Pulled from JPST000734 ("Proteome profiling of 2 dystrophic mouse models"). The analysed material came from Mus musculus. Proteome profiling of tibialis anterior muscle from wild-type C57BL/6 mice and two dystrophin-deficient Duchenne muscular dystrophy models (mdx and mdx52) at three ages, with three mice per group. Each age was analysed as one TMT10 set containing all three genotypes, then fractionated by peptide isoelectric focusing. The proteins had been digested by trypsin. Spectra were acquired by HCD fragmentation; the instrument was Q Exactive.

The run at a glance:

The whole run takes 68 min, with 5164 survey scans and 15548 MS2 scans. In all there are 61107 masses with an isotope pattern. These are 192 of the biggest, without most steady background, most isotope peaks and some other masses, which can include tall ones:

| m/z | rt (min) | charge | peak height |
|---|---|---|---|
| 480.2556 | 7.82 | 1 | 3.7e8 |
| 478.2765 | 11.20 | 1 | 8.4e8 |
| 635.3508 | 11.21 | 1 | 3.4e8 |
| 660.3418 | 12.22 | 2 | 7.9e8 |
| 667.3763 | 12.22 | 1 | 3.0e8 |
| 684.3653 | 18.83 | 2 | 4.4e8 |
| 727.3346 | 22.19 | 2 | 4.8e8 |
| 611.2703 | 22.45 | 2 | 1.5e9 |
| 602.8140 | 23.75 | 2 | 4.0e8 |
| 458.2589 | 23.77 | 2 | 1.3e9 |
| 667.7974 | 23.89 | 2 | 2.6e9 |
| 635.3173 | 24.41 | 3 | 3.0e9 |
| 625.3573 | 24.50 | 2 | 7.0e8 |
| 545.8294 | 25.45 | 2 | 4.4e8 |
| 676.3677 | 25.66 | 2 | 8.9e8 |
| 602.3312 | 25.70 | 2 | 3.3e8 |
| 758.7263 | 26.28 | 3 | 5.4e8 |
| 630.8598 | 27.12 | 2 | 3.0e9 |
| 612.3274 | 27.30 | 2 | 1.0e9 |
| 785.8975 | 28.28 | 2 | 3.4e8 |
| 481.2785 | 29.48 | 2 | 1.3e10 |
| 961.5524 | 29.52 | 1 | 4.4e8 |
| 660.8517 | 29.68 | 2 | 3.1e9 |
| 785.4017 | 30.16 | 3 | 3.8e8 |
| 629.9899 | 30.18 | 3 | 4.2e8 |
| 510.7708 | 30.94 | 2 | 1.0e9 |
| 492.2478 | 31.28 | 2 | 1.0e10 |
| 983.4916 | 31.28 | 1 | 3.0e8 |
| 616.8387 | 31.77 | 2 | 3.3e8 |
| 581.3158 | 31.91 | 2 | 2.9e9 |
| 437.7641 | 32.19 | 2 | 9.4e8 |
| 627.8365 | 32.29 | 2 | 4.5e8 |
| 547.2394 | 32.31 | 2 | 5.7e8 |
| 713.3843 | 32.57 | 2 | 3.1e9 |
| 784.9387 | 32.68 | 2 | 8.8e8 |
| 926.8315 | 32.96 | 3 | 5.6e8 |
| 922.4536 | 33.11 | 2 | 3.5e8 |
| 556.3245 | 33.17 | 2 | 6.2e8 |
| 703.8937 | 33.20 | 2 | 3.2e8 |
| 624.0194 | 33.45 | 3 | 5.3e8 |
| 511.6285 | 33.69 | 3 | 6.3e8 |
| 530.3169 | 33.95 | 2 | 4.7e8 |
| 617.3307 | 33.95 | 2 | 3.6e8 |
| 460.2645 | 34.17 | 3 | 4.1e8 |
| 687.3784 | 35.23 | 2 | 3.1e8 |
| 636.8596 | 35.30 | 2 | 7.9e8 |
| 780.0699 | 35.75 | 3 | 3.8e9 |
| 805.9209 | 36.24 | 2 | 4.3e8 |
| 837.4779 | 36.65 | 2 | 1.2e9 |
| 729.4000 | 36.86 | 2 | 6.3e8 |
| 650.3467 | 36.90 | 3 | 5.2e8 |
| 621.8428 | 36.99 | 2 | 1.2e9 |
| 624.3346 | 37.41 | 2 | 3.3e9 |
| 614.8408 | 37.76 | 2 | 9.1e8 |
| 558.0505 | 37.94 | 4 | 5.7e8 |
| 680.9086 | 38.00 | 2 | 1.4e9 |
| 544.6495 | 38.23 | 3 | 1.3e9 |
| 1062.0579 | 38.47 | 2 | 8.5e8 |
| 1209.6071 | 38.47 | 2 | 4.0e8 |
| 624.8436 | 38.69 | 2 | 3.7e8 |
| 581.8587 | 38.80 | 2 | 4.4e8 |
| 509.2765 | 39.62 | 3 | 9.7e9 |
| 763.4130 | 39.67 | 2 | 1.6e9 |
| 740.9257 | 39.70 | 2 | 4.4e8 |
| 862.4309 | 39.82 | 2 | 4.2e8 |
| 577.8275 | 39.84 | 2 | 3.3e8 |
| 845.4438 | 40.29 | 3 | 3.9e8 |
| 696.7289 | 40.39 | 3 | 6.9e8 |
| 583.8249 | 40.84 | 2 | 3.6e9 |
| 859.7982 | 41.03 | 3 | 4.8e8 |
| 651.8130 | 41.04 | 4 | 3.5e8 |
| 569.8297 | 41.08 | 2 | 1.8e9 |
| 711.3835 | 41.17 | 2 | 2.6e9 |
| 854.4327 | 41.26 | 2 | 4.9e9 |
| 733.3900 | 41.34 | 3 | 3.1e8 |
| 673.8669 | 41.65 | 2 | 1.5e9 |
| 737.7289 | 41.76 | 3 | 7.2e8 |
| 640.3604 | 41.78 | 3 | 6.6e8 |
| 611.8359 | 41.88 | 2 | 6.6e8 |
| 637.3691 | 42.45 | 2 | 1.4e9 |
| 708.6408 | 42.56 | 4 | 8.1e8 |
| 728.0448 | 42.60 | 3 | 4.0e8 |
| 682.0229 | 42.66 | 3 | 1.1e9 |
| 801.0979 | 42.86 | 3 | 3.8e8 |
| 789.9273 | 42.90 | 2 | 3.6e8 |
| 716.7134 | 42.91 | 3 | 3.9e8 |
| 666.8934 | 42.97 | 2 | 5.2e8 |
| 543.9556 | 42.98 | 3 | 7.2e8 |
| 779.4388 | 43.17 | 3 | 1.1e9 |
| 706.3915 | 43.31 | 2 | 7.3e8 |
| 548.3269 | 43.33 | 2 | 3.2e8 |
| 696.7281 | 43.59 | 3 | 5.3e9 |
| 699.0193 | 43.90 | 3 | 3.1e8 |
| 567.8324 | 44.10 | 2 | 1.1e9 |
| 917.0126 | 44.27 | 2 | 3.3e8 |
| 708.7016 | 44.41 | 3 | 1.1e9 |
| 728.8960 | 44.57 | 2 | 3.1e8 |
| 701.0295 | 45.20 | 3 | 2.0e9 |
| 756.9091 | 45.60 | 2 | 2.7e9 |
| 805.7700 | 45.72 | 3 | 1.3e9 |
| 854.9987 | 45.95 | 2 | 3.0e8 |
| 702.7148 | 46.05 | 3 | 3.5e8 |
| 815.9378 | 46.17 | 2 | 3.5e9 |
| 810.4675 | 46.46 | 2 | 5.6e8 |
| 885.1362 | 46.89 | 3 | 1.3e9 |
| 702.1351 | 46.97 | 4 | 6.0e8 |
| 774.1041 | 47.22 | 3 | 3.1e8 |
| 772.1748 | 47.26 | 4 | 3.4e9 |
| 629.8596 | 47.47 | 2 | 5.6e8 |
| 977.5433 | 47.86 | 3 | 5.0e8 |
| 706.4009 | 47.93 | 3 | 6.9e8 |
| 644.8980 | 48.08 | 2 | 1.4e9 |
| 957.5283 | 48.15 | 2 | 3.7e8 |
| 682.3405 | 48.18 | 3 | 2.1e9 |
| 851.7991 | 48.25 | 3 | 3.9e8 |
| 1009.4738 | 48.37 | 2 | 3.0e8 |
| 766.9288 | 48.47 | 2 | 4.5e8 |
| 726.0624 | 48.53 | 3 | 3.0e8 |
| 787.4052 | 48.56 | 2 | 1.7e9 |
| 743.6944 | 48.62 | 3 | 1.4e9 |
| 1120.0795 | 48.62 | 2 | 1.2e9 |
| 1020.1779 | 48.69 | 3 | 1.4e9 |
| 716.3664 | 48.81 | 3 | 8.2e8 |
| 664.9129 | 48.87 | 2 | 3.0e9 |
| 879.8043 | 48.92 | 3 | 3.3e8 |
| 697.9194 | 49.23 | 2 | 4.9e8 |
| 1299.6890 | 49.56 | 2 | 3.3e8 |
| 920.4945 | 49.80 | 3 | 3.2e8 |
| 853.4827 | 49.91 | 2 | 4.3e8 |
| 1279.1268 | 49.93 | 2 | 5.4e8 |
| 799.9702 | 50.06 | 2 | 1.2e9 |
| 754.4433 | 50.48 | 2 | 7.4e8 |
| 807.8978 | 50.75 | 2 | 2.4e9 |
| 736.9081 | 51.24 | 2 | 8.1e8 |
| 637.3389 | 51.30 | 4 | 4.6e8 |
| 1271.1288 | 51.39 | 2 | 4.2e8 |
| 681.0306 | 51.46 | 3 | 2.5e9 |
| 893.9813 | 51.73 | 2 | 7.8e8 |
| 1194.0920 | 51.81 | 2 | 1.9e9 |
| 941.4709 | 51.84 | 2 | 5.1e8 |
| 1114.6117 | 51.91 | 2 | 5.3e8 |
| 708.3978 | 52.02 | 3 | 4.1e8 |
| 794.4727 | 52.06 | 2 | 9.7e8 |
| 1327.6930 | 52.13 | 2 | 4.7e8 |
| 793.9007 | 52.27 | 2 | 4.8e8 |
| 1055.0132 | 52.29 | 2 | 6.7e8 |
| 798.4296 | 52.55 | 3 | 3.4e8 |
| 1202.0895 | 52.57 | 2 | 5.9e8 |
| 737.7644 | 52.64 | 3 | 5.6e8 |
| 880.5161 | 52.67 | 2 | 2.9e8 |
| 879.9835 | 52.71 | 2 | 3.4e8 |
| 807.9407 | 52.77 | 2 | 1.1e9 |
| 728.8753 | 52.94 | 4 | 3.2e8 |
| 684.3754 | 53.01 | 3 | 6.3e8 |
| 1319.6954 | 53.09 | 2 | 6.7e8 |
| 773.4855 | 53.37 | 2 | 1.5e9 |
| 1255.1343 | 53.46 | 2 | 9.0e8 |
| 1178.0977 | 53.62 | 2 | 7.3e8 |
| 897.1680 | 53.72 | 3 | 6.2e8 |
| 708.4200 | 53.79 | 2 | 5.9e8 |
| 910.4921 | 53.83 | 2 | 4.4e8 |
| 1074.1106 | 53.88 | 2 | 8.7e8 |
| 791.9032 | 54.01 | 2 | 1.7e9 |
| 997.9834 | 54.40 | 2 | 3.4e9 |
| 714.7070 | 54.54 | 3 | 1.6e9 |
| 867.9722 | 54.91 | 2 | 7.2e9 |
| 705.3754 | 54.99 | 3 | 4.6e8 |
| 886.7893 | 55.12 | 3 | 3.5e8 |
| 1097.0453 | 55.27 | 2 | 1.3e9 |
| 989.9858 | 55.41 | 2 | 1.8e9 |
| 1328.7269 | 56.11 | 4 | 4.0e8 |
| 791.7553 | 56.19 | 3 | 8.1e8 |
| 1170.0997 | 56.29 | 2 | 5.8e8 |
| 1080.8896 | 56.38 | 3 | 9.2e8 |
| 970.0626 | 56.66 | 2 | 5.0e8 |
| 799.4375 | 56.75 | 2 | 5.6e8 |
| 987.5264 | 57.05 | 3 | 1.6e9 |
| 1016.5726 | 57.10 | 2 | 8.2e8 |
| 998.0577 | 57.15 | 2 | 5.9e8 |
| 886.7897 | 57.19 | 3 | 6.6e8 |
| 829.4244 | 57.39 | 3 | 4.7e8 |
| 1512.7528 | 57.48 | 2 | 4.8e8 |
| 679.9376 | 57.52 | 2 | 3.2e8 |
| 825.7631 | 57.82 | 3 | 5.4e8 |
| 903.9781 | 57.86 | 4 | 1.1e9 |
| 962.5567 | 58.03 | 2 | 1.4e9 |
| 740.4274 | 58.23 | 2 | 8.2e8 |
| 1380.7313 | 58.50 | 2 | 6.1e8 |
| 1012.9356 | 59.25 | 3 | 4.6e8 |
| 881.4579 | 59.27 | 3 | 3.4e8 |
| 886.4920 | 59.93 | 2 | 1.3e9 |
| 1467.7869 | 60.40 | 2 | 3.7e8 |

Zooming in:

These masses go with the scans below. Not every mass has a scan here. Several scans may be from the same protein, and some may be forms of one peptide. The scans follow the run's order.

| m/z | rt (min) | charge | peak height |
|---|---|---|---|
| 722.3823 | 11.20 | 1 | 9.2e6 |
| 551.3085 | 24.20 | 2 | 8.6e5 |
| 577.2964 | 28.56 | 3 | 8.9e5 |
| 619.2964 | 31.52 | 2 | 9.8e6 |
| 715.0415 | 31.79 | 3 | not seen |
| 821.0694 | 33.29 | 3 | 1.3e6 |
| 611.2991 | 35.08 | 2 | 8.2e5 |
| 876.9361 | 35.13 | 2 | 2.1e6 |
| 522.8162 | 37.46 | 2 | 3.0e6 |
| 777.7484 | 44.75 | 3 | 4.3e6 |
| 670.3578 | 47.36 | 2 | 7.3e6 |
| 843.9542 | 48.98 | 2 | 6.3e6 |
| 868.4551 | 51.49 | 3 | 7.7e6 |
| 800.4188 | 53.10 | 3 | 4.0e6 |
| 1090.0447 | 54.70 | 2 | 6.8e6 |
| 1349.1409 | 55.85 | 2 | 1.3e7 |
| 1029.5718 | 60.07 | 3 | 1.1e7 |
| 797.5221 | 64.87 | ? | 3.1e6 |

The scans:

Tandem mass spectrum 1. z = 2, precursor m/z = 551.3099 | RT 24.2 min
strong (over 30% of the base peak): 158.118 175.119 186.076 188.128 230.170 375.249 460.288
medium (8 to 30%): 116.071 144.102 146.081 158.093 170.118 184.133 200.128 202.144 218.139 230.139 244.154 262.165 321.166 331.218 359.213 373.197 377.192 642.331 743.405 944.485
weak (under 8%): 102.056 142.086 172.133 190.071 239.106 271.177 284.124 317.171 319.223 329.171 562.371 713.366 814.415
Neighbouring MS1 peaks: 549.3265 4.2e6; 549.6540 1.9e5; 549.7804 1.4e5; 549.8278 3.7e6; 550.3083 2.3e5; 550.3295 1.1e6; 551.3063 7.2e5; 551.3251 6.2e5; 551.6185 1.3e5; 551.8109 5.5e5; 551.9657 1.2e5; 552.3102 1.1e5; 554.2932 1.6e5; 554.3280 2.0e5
Annotated peaks: y1 at 175.119, y4 at 460.288, y7 at 743.405, b1 at 359.213, b4 at 642.331, b5 at 713.366, b6 at 814.415, y1-NH3 at 158.093, y2-NH3 at 271.177, a1 at 331.218, internal PAD at 284.124, immonium E at 102.056, intact tag at 230.170
Proposed peptides: {"[+229.1629]-EPADATIR": 0.99}
Protein: Mannosyl-oligosaccharide 1,2-alpha-mannosidase IA (Man1a1, P45700)

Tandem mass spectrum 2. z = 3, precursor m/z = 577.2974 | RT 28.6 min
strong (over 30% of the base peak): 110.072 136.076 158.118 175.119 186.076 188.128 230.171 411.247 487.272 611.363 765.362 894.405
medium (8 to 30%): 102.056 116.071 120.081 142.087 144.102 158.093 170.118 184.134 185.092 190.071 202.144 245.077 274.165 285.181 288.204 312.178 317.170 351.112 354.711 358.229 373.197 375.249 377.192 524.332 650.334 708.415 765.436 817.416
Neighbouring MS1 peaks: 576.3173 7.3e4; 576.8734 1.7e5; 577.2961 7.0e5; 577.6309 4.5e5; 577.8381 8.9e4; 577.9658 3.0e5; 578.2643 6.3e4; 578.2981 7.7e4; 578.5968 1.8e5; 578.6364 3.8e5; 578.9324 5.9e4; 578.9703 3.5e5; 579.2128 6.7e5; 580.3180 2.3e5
Annotated peaks: y1 at 175.119, y2 at 312.178, y3 at 411.247, y4 at 524.332, y5 at 611.363, y6 at 708.415, y6^2+ at 354.711, y7 at 765.436, b1 at 358.229, b2 at 487.272, b3 at 650.334, b4 at 765.362, b5 at 894.405, y1-NH3 at 158.093, internal PS at 185.092, internal DE at 245.077, immonium E at 102.056, immonium H at 110.072, immonium Y at 136.076, intact tag at 230.171
Proposed peptides: {"[+229.1629]-QEYDEAGPSIVHR": 0.99}
Protein: Actin, alpha skeletal muscle (Acta1, P68134) (or a close relative)

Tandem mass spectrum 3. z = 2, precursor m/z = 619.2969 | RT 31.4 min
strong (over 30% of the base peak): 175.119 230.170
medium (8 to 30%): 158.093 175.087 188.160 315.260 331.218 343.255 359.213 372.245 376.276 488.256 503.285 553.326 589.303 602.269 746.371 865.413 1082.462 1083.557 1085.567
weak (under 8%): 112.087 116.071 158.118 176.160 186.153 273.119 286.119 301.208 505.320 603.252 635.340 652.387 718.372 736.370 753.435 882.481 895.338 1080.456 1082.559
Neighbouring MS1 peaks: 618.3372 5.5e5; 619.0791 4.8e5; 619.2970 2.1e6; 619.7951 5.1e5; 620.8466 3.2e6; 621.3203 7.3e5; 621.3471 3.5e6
Annotated peaks: y1 at 175.119, y6 at 895.338, b1 at 343.255, b2 at 503.285, b4 at 746.371, y1-NH3 at 158.093, y2-NH3 at 273.119, y4-H2O at 602.269, y4-NH3 at 603.252, a1 at 315.260, a4 at 718.372, immonium R-NH3 at 112.087, intact tag at 230.170
Proposed peptides: {"[+229.1629]-IC[+57.0215]DQW[+15.9949]DR": 0.70}
Protein: Alpha-actinin-2 (Actn2, Q9JI91), if the peptide is right

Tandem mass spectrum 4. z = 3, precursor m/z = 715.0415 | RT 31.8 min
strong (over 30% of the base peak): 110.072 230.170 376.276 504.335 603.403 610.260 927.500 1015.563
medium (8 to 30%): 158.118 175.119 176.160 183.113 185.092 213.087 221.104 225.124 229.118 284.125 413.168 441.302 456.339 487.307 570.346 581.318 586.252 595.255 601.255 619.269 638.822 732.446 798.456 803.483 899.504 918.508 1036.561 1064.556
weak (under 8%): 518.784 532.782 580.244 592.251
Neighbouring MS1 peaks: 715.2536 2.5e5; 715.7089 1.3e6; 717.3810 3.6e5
Annotated peaks: y1 at 376.276, y2 at 504.335, y3 at 603.403, y4 at 732.446, y5 at 803.483, y6 at 918.508, y7 at 1015.563, y2-NH3 at 487.307, b2-H2O at 225.124, b5-CH4SO at 798.456, b6-CH4SO at 927.500, b7-CH4SO at 1064.556, internal PD-CO at 185.092, internal PD at 213.087, internal LD at 229.118, internal PDA at 284.125, internal PDAE at 413.168, immonium H at 110.072, intact tag at 230.170
Proposed peptides: {"[+42.0106]-SLDM[+15.9949]K[+229.1629]EHPDAEVQK[+229.1629]": 0.99}
Protein: Thiopurine S-methyltransferase (Tpmt, O55060)

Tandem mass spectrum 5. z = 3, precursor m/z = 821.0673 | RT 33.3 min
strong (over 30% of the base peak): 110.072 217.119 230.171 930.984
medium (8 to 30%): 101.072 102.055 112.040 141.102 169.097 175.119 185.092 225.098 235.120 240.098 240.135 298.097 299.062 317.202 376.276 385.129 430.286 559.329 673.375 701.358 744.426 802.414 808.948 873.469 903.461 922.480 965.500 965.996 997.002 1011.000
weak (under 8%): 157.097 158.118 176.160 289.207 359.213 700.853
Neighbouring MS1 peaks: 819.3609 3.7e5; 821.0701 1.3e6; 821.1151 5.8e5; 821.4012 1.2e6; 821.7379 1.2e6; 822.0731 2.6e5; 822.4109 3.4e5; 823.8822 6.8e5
Annotated peaks: y2 at 217.119, b1 at 317.202, b2 at 430.286, b3 at 559.329, b4 at 673.375, b5 at 802.414, b6 at 903.461, b9^2+ at 744.426, b10^2+ at 808.948, b11^2+ at 873.469, b12^2+ at 930.984, b13^2+ at 1011.000, y1-H2O at 102.055, a1 at 289.207, internal SP-CO at 157.097, internal SP at 185.092, internal HS at 225.098, internal C[+57.0215]H at 298.097, internal C[+57.0215]HS at 385.129, immonium H at 110.072, intact tag at 230.171
Proposed peptides: {"[+229.1629]-SLENETLNK[+229.1629]EEDC[+57.0215]HSPT": 0.99}
Protein: Eukaryotic translation initiation factor 4B (Eif4b, Q8BGD9)

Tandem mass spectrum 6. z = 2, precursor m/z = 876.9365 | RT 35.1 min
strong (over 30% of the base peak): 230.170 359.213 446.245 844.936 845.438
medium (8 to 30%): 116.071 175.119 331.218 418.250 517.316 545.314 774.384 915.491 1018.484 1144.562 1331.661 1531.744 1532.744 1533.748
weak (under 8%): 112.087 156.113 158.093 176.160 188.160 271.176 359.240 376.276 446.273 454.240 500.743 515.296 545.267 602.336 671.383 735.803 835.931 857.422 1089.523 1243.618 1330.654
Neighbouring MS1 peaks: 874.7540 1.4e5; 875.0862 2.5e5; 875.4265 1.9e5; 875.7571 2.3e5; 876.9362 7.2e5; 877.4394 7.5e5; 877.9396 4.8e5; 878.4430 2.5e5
Annotated peaks: y1 at 175.119, y3 at 359.240, y4 at 446.273, b1 at 359.213, b2 at 446.245, b3 at 545.314, b4 at 602.336, b6 at 774.384, b8 at 1018.484, b9 at 1089.523, y1-NH3 at 158.093, y2-NH3 at 271.176, y7-CH4SO at 671.383, y9-CH4SO at 915.491, y12-CH4SO at 1144.562, y14-CH4SO at 1330.654, b7-H2O at 857.422, a1 at 331.218, a2 at 418.250, parent-CH4SO^2+ at 844.936, immonium R-NH3 at 112.087, intact tag at 230.170, parent-CH4SO^2+ M+1 at 845.438, y14-CH4SO M+1 at 1331.661
Proposed peptides: {"[+229.1629]-ESVGGDTE[+14.0157]AM[+15.9949]ASALR": 0.90}
Protein: Mannose-6-phosphate isomerase (Mpi, Q924M7)

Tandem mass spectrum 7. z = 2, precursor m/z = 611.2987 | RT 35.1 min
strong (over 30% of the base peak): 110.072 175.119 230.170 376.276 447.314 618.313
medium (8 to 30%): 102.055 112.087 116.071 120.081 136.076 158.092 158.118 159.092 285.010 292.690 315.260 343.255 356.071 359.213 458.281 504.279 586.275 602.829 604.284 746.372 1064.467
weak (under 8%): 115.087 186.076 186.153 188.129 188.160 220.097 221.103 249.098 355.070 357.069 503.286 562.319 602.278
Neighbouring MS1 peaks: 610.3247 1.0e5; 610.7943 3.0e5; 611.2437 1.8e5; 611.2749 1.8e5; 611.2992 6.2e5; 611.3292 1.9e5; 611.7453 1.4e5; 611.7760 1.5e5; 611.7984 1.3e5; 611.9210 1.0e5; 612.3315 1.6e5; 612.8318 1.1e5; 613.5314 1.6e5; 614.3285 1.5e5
Annotated peaks: y1 at 175.119, y4 at 604.284, b1 at 343.255, b2 at 503.286, b3 at 618.313, b4 at 746.372, y1-NH3 at 158.092, y4-H2O at 586.275, a1 at 315.260, immonium R-NH3 at 112.087, immonium W at 159.092, intact tag at 230.170
Proposed peptides: {"[+229.1629]-IC[+57.0215]DQWDR": 0.98}
Protein: Alpha-actinin-2 (Actn2, Q9JI91)

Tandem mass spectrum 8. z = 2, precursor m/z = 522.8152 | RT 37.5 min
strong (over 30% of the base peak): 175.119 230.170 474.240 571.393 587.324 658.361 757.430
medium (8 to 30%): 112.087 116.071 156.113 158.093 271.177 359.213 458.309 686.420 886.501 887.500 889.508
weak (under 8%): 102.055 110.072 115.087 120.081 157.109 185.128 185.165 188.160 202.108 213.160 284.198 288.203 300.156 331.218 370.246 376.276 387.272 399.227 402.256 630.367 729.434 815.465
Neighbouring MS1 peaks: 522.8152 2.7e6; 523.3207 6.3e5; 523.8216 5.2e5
Annotated peaks: y1 at 175.119, y2 at 288.203, y3 at 387.272, y4 at 458.309, y5 at 571.393, y6 at 686.420, b1 at 359.213, b2 at 474.240, b3 at 587.324, b4 at 658.361, b5 at 757.430, y1-H2O at 157.109, y1-NH3 at 158.093, y2-NH3 at 271.177, y3-NH3 at 370.246, a1 at 331.218, a4 at 630.367, a5 at 729.434, internal IA at 185.128, internal VI-CO at 185.165, internal VI at 213.160, internal IAV at 284.198, internal DIA at 300.156, internal DIAV at 399.227, immonium E at 102.055, immonium R-NH3 at 112.087, intact tag at 230.170
Proposed peptides: {"[+229.1629]-EDIAVIR": 0.99}
Protein: General transcription and DNA repair factor IIH helicase subunit XPD (Ercc2, O08811)

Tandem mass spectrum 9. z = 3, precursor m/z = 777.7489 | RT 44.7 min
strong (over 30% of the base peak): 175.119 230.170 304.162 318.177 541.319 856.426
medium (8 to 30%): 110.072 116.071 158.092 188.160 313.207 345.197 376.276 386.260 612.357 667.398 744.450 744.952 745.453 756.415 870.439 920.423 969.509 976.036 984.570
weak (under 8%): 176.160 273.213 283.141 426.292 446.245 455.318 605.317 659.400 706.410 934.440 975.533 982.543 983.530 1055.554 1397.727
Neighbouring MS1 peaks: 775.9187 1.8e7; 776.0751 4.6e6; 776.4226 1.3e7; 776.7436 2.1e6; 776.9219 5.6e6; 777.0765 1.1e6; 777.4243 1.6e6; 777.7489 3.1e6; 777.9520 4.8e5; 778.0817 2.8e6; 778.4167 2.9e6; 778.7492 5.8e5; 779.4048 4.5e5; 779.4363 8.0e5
Annotated peaks: no assignments
Proposed peptides: no peptide assigned

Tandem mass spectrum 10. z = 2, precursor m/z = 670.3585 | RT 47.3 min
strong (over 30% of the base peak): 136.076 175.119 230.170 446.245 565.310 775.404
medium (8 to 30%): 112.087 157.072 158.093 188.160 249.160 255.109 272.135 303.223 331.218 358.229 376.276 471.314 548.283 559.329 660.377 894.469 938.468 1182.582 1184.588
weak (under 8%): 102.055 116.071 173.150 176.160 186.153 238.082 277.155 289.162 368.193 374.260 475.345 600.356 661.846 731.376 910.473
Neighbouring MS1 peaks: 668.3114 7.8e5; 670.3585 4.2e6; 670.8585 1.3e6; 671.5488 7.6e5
Annotated peaks: y1 at 175.119, y2 at 289.162, y4 at 565.310, y7 at 894.469, b1 at 331.218, b2 at 446.245, b3 at 559.329, b4 at 660.377, b5 at 775.404, b6 at 938.468, y1-NH3 at 158.093, y2-NH3 at 272.135, y4-NH3 at 548.283, a1 at 303.223, a6 at 910.473, parent-NH3^2+ at 661.846, internal YL-CO at 249.160, internal YL at 277.155, immonium R-NH3 at 112.087, immonium Y at 136.076, intact tag at 230.170
Proposed peptides: {"[+229.1629]-TDLTDYLNR": 0.99}
Protein: Cytochrome b-c1 complex subunit 1, mitochondrial (Uqcrc1, Q9CZ13)

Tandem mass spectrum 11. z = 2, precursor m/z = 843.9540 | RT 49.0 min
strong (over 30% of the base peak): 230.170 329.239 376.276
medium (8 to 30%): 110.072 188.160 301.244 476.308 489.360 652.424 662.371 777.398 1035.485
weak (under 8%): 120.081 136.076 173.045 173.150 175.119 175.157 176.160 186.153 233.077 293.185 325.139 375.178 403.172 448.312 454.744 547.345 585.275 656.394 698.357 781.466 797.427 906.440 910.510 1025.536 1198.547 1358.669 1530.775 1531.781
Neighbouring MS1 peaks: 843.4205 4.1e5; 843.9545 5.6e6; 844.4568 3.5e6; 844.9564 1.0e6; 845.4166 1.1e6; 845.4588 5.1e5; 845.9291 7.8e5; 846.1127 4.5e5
Annotated peaks: y1 at 376.276, y2 at 489.360, y3 at 652.424, y4 at 781.466, y5 at 910.510, y6 at 1025.536, y9 at 1358.669, b1 at 329.239, b2 at 476.308, b3 at 547.345, b4 at 662.371, b5 at 777.398, b6 at 906.440, b7 at 1035.485, b8 at 1198.547, a1 at 301.244, a2 at 448.312, immonium F at 120.081, immonium Y at 136.076, intact tag at 230.170
Proposed peptides: {"[+229.1629]-VFADDEEYIK[+229.1629]": 0.75}

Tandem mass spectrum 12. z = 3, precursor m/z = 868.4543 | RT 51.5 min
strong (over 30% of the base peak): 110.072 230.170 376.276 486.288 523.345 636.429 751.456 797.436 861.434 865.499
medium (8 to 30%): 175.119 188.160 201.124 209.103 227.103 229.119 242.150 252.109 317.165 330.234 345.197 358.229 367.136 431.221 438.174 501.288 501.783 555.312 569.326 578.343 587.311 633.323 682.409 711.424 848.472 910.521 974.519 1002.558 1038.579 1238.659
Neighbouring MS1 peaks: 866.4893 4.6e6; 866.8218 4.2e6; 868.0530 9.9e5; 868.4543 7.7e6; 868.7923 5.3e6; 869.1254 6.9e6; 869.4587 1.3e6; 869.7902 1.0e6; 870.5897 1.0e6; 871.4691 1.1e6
Annotated peaks: y1 at 376.276, y2 at 523.345, y3 at 636.429, y4 at 751.456, y5 at 865.499, y6 at 1002.558, y6^2+ at 501.783, b1 at 358.229, b2 at 486.288, b3 at 633.323, b5 at 861.434, b6 at 974.519, y5-NH3 at 848.472, b3-CH4SO at 569.326, b4-CH4SO at 682.409, b5-CH4SO at 797.436, b6-CH4SO at 910.521, b7-CH4SO at 1038.579, b9-CH4SO at 1238.659, a1 at 330.234, internal LD-CO at 201.124, internal AH at 209.103, internal LD at 229.119, internal IQ at 242.150, internal HN at 252.109, internal HND at 367.136, internal DAHN at 438.174, immonium H at 110.072, intact tag at 230.170
Proposed peptides: {"[+229.1629]-QQM[+15.9949]LDIQAEIDAHNDIFK[+229.1629]": 0.99}
Protein: Utrophin (Utrn, E9Q6R7)

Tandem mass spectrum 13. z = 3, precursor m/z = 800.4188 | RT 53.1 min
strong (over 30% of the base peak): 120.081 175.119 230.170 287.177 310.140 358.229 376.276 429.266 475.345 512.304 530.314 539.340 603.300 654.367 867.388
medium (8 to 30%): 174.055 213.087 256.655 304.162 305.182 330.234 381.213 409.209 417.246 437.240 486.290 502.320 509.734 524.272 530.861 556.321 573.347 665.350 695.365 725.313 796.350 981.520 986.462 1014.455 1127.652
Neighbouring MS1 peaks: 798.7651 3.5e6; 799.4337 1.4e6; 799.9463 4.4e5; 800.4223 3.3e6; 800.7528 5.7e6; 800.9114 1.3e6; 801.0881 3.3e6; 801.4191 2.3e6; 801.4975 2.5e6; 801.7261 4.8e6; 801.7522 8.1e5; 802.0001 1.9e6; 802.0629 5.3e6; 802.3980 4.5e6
Annotated peaks: y1 at 175.119, y2 at 304.162, y4 at 573.347, y4^2+ at 287.177, y6^2+ at 409.209, y9^2+ at 603.300, b1 at 358.229, b2 at 429.266, b3 at 530.314, y4-NH3 at 556.321, y7-NH3^2+ at 509.734, b3-H2O at 512.304, a1 at 330.234, a3 at 502.320, internal PPIE at 437.240, internal PPIELD at 665.350, intact tag at 230.170
Proposed peptides: {"[+229.1629]-QATPPIELDAVW[+31.9898]EDIRER": 0.30}
Protein: Pre-mRNA-processing factor 40 homolog A (Prpf40a, Q9R1C7), if the peptide is right

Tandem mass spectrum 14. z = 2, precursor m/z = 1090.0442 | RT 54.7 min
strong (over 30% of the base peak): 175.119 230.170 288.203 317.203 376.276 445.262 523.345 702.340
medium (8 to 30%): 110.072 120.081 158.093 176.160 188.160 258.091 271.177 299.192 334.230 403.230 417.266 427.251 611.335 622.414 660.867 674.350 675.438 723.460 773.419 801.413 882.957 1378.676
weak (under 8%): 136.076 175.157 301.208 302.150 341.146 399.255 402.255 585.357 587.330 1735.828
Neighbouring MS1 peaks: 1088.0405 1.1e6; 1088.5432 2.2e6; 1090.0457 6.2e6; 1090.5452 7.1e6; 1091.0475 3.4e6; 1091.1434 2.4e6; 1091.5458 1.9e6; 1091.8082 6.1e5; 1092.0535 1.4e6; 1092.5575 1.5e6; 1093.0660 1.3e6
Annotated peaks: y1 at 175.119, y2 at 288.203, y3 at 403.230, y12 at 1378.676, b1 at 317.203, b2 at 445.262, b4 at 702.340, b5 at 801.413, y1-NH3 at 158.093, y2-NH3 at 271.177, b2-H2O at 427.251, a2 at 417.266, a4 at 674.350, a5 at 773.419, internal PC[+57.0215] at 258.091, internal PGF at 302.150, immonium F at 120.081, intact tag at 230.170
Proposed peptides: {"[+229.1629]-SQPC[+57.0215]VPGFVQQGFDDLR": 0.90}
Protein: Utrophin (Utrn, E9Q6R7)

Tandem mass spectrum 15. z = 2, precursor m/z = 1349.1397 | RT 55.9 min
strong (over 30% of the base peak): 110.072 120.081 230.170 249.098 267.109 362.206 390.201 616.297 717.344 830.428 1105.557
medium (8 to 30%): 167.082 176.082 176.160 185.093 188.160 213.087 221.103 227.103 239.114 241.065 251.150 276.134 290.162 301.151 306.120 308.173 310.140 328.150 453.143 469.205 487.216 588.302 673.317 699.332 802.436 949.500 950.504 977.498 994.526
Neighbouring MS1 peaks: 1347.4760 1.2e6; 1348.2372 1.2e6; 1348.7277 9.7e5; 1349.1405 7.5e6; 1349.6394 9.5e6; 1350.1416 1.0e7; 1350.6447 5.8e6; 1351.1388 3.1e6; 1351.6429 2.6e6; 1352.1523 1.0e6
Annotated peaks: y4 at 487.216, b1 at 390.201, b3 at 616.297, b4 at 717.344, b5 at 830.428, b6 at 977.498, b7 at 1105.557, y4-H2O at 469.205, b4-H2O at 699.332, a1 at 362.206, a3 at 588.302, a5 at 802.436, a6 at 949.500, internal PS-H2O at 167.082, internal PS at 185.093, internal PE at 227.103, internal HE-CO at 239.114, internal HE-H2O at 249.098, internal IH at 251.150, internal HE at 267.109, internal FQ at 276.134, internal GIH at 308.173, internal PET-H2O at 310.140, internal PET at 328.150, immonium H at 110.072, immonium F at 120.081, intact tag at 230.170, a6 M+1 at 950.504
Proposed peptides: {"[+229.1629]-C[+57.0215]PETLFQPSFIGM[+15.9949]ESAGIHETT": 0.85, "[+229.1629]-C[+57.0215]PETLFQP[+15.9949]SFIGMESAGIHETT": 0.05}
These differ only in where the modification sits.
Protein: Actin, alpha skeletal muscle (Acta1, P68134) (or a close relative)

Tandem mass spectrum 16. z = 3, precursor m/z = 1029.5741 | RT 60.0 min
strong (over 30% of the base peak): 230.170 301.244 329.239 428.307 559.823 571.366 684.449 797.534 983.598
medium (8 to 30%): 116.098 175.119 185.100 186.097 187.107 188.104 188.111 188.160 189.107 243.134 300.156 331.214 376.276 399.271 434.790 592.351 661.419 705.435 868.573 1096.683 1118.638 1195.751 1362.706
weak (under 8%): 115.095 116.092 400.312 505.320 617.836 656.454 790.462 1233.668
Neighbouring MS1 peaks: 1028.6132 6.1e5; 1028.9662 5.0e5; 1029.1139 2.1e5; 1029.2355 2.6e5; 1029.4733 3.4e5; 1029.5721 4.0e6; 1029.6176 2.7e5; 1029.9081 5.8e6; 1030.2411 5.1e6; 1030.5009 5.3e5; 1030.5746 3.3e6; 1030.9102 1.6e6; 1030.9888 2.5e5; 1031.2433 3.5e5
Annotated peaks: y1 at 175.119, y3 at 661.419, y3^2+ at 331.214, y4 at 790.462, y7 at 1118.638, y7^2+ at 559.823, y8 at 1233.668, y9 at 1362.706, b1 at 329.239, b2 at 428.307, b3 at 571.366, b4 at 684.449, b5 at 797.534, b6 at 868.573, b7 at 983.598, b8 at 1096.683, b9 at 1195.751, a1 at 301.244, a2 at 400.312, a4 at 656.454, internal VE[+14.0157] at 243.134, internal LAD at 300.156, intact tag at 230.170
Proposed peptides: {"[+229.1629]-VVE[+14.0157]LLADIVQNSSLEDSQIEK[+229.1629]ER": 0.90}
Protein: Cytochrome b-c1 complex subunit 1, mitochondrial (Uqcrc1, Q9CZ13)

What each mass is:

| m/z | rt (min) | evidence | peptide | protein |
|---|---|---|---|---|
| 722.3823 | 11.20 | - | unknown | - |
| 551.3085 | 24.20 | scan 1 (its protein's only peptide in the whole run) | [+229.1629]-EPADATIR | Man1a1 (rests on one peptide) |
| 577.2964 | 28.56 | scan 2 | [+229.1629]-QEYDEAGPSIVHR | Acta1 (or a close relative) |
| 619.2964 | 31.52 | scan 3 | [+229.1629]-IC[+57.0215]DQW[+15.9949]DR (uncertain) | Actn2, if the peptide is right |
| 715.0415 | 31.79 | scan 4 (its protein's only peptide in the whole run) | [+42.0106]-SLDM[+15.9949]K[+229.1629]EHPDAEVQK[+229.1629] | Tpmt (rests on one peptide) |
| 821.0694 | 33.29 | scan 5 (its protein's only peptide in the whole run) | [+229.1629]-SLENETLNK[+229.1629]EEDC[+57.0215]HSPT | Eif4b (rests on one peptide) |
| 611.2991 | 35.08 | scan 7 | [+229.1629]-IC[+57.0215]DQWDR | Actn2 |
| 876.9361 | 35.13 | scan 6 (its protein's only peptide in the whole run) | [+229.1629]-ESVGGDTE[+14.0157]AM[+15.9949]ASALR | Mpi (rests on one peptide) |
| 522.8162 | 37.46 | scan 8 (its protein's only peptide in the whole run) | [+229.1629]-EDIAVIR | Ercc2 (rests on one peptide) |
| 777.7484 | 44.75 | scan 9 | unknown | - |
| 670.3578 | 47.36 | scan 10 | [+229.1629]-TDLTDYLNR | Uqcrc1 |
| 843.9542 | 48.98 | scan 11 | [+229.1629]-VFADDEEYIK[+229.1629] (uncertain) | - |
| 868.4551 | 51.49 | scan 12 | [+229.1629]-QQM[+15.9949]LDIQAEIDAHNDIFK[+229.1629] | Utrn |
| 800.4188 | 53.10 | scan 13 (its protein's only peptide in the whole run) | [+229.1629]-QATPPIELDAVW[+31.9898]EDIRER (only a guess) | Prpf40a, if the peptide is right (rests on one peptide) |
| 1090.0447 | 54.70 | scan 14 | [+229.1629]-SQPC[+57.0215]VPGFVQQGFDDLR | Utrn |
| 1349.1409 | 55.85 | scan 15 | [+229.1629]-C[+57.0215]PETLFQPSFIGM[+15.9949]ESAGIHETT (site uncertain) | Acta1 (or a close relative) |
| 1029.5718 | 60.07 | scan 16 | [+229.1629]-VVE[+14.0157]LLADIVQNSSLEDSQIEK[+229.1629]ER | Uqcrc1 |
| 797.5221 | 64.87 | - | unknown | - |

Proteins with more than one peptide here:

- Scans 2 and 15: 2 peptides of Actin, alpha skeletal muscle (Acta1, P68134). These scans cover residues 259-280 and 362-374 of its 377 residues. Each could also come from a close relative.
- Scans 10 and 16: 2 peptides of Cytochrome b-c1 complex subunit 1, mitochondrial (Uqcrc1, Q9CZ13). These scans cover residues 143-165 and 214-222 of its 480 residues.
- Scans 12 and 14: 2 peptides of Utrophin (Utrn, E9Q6R7). These scans cover residues 867-883 and 2488-2505 of its 3430 residues.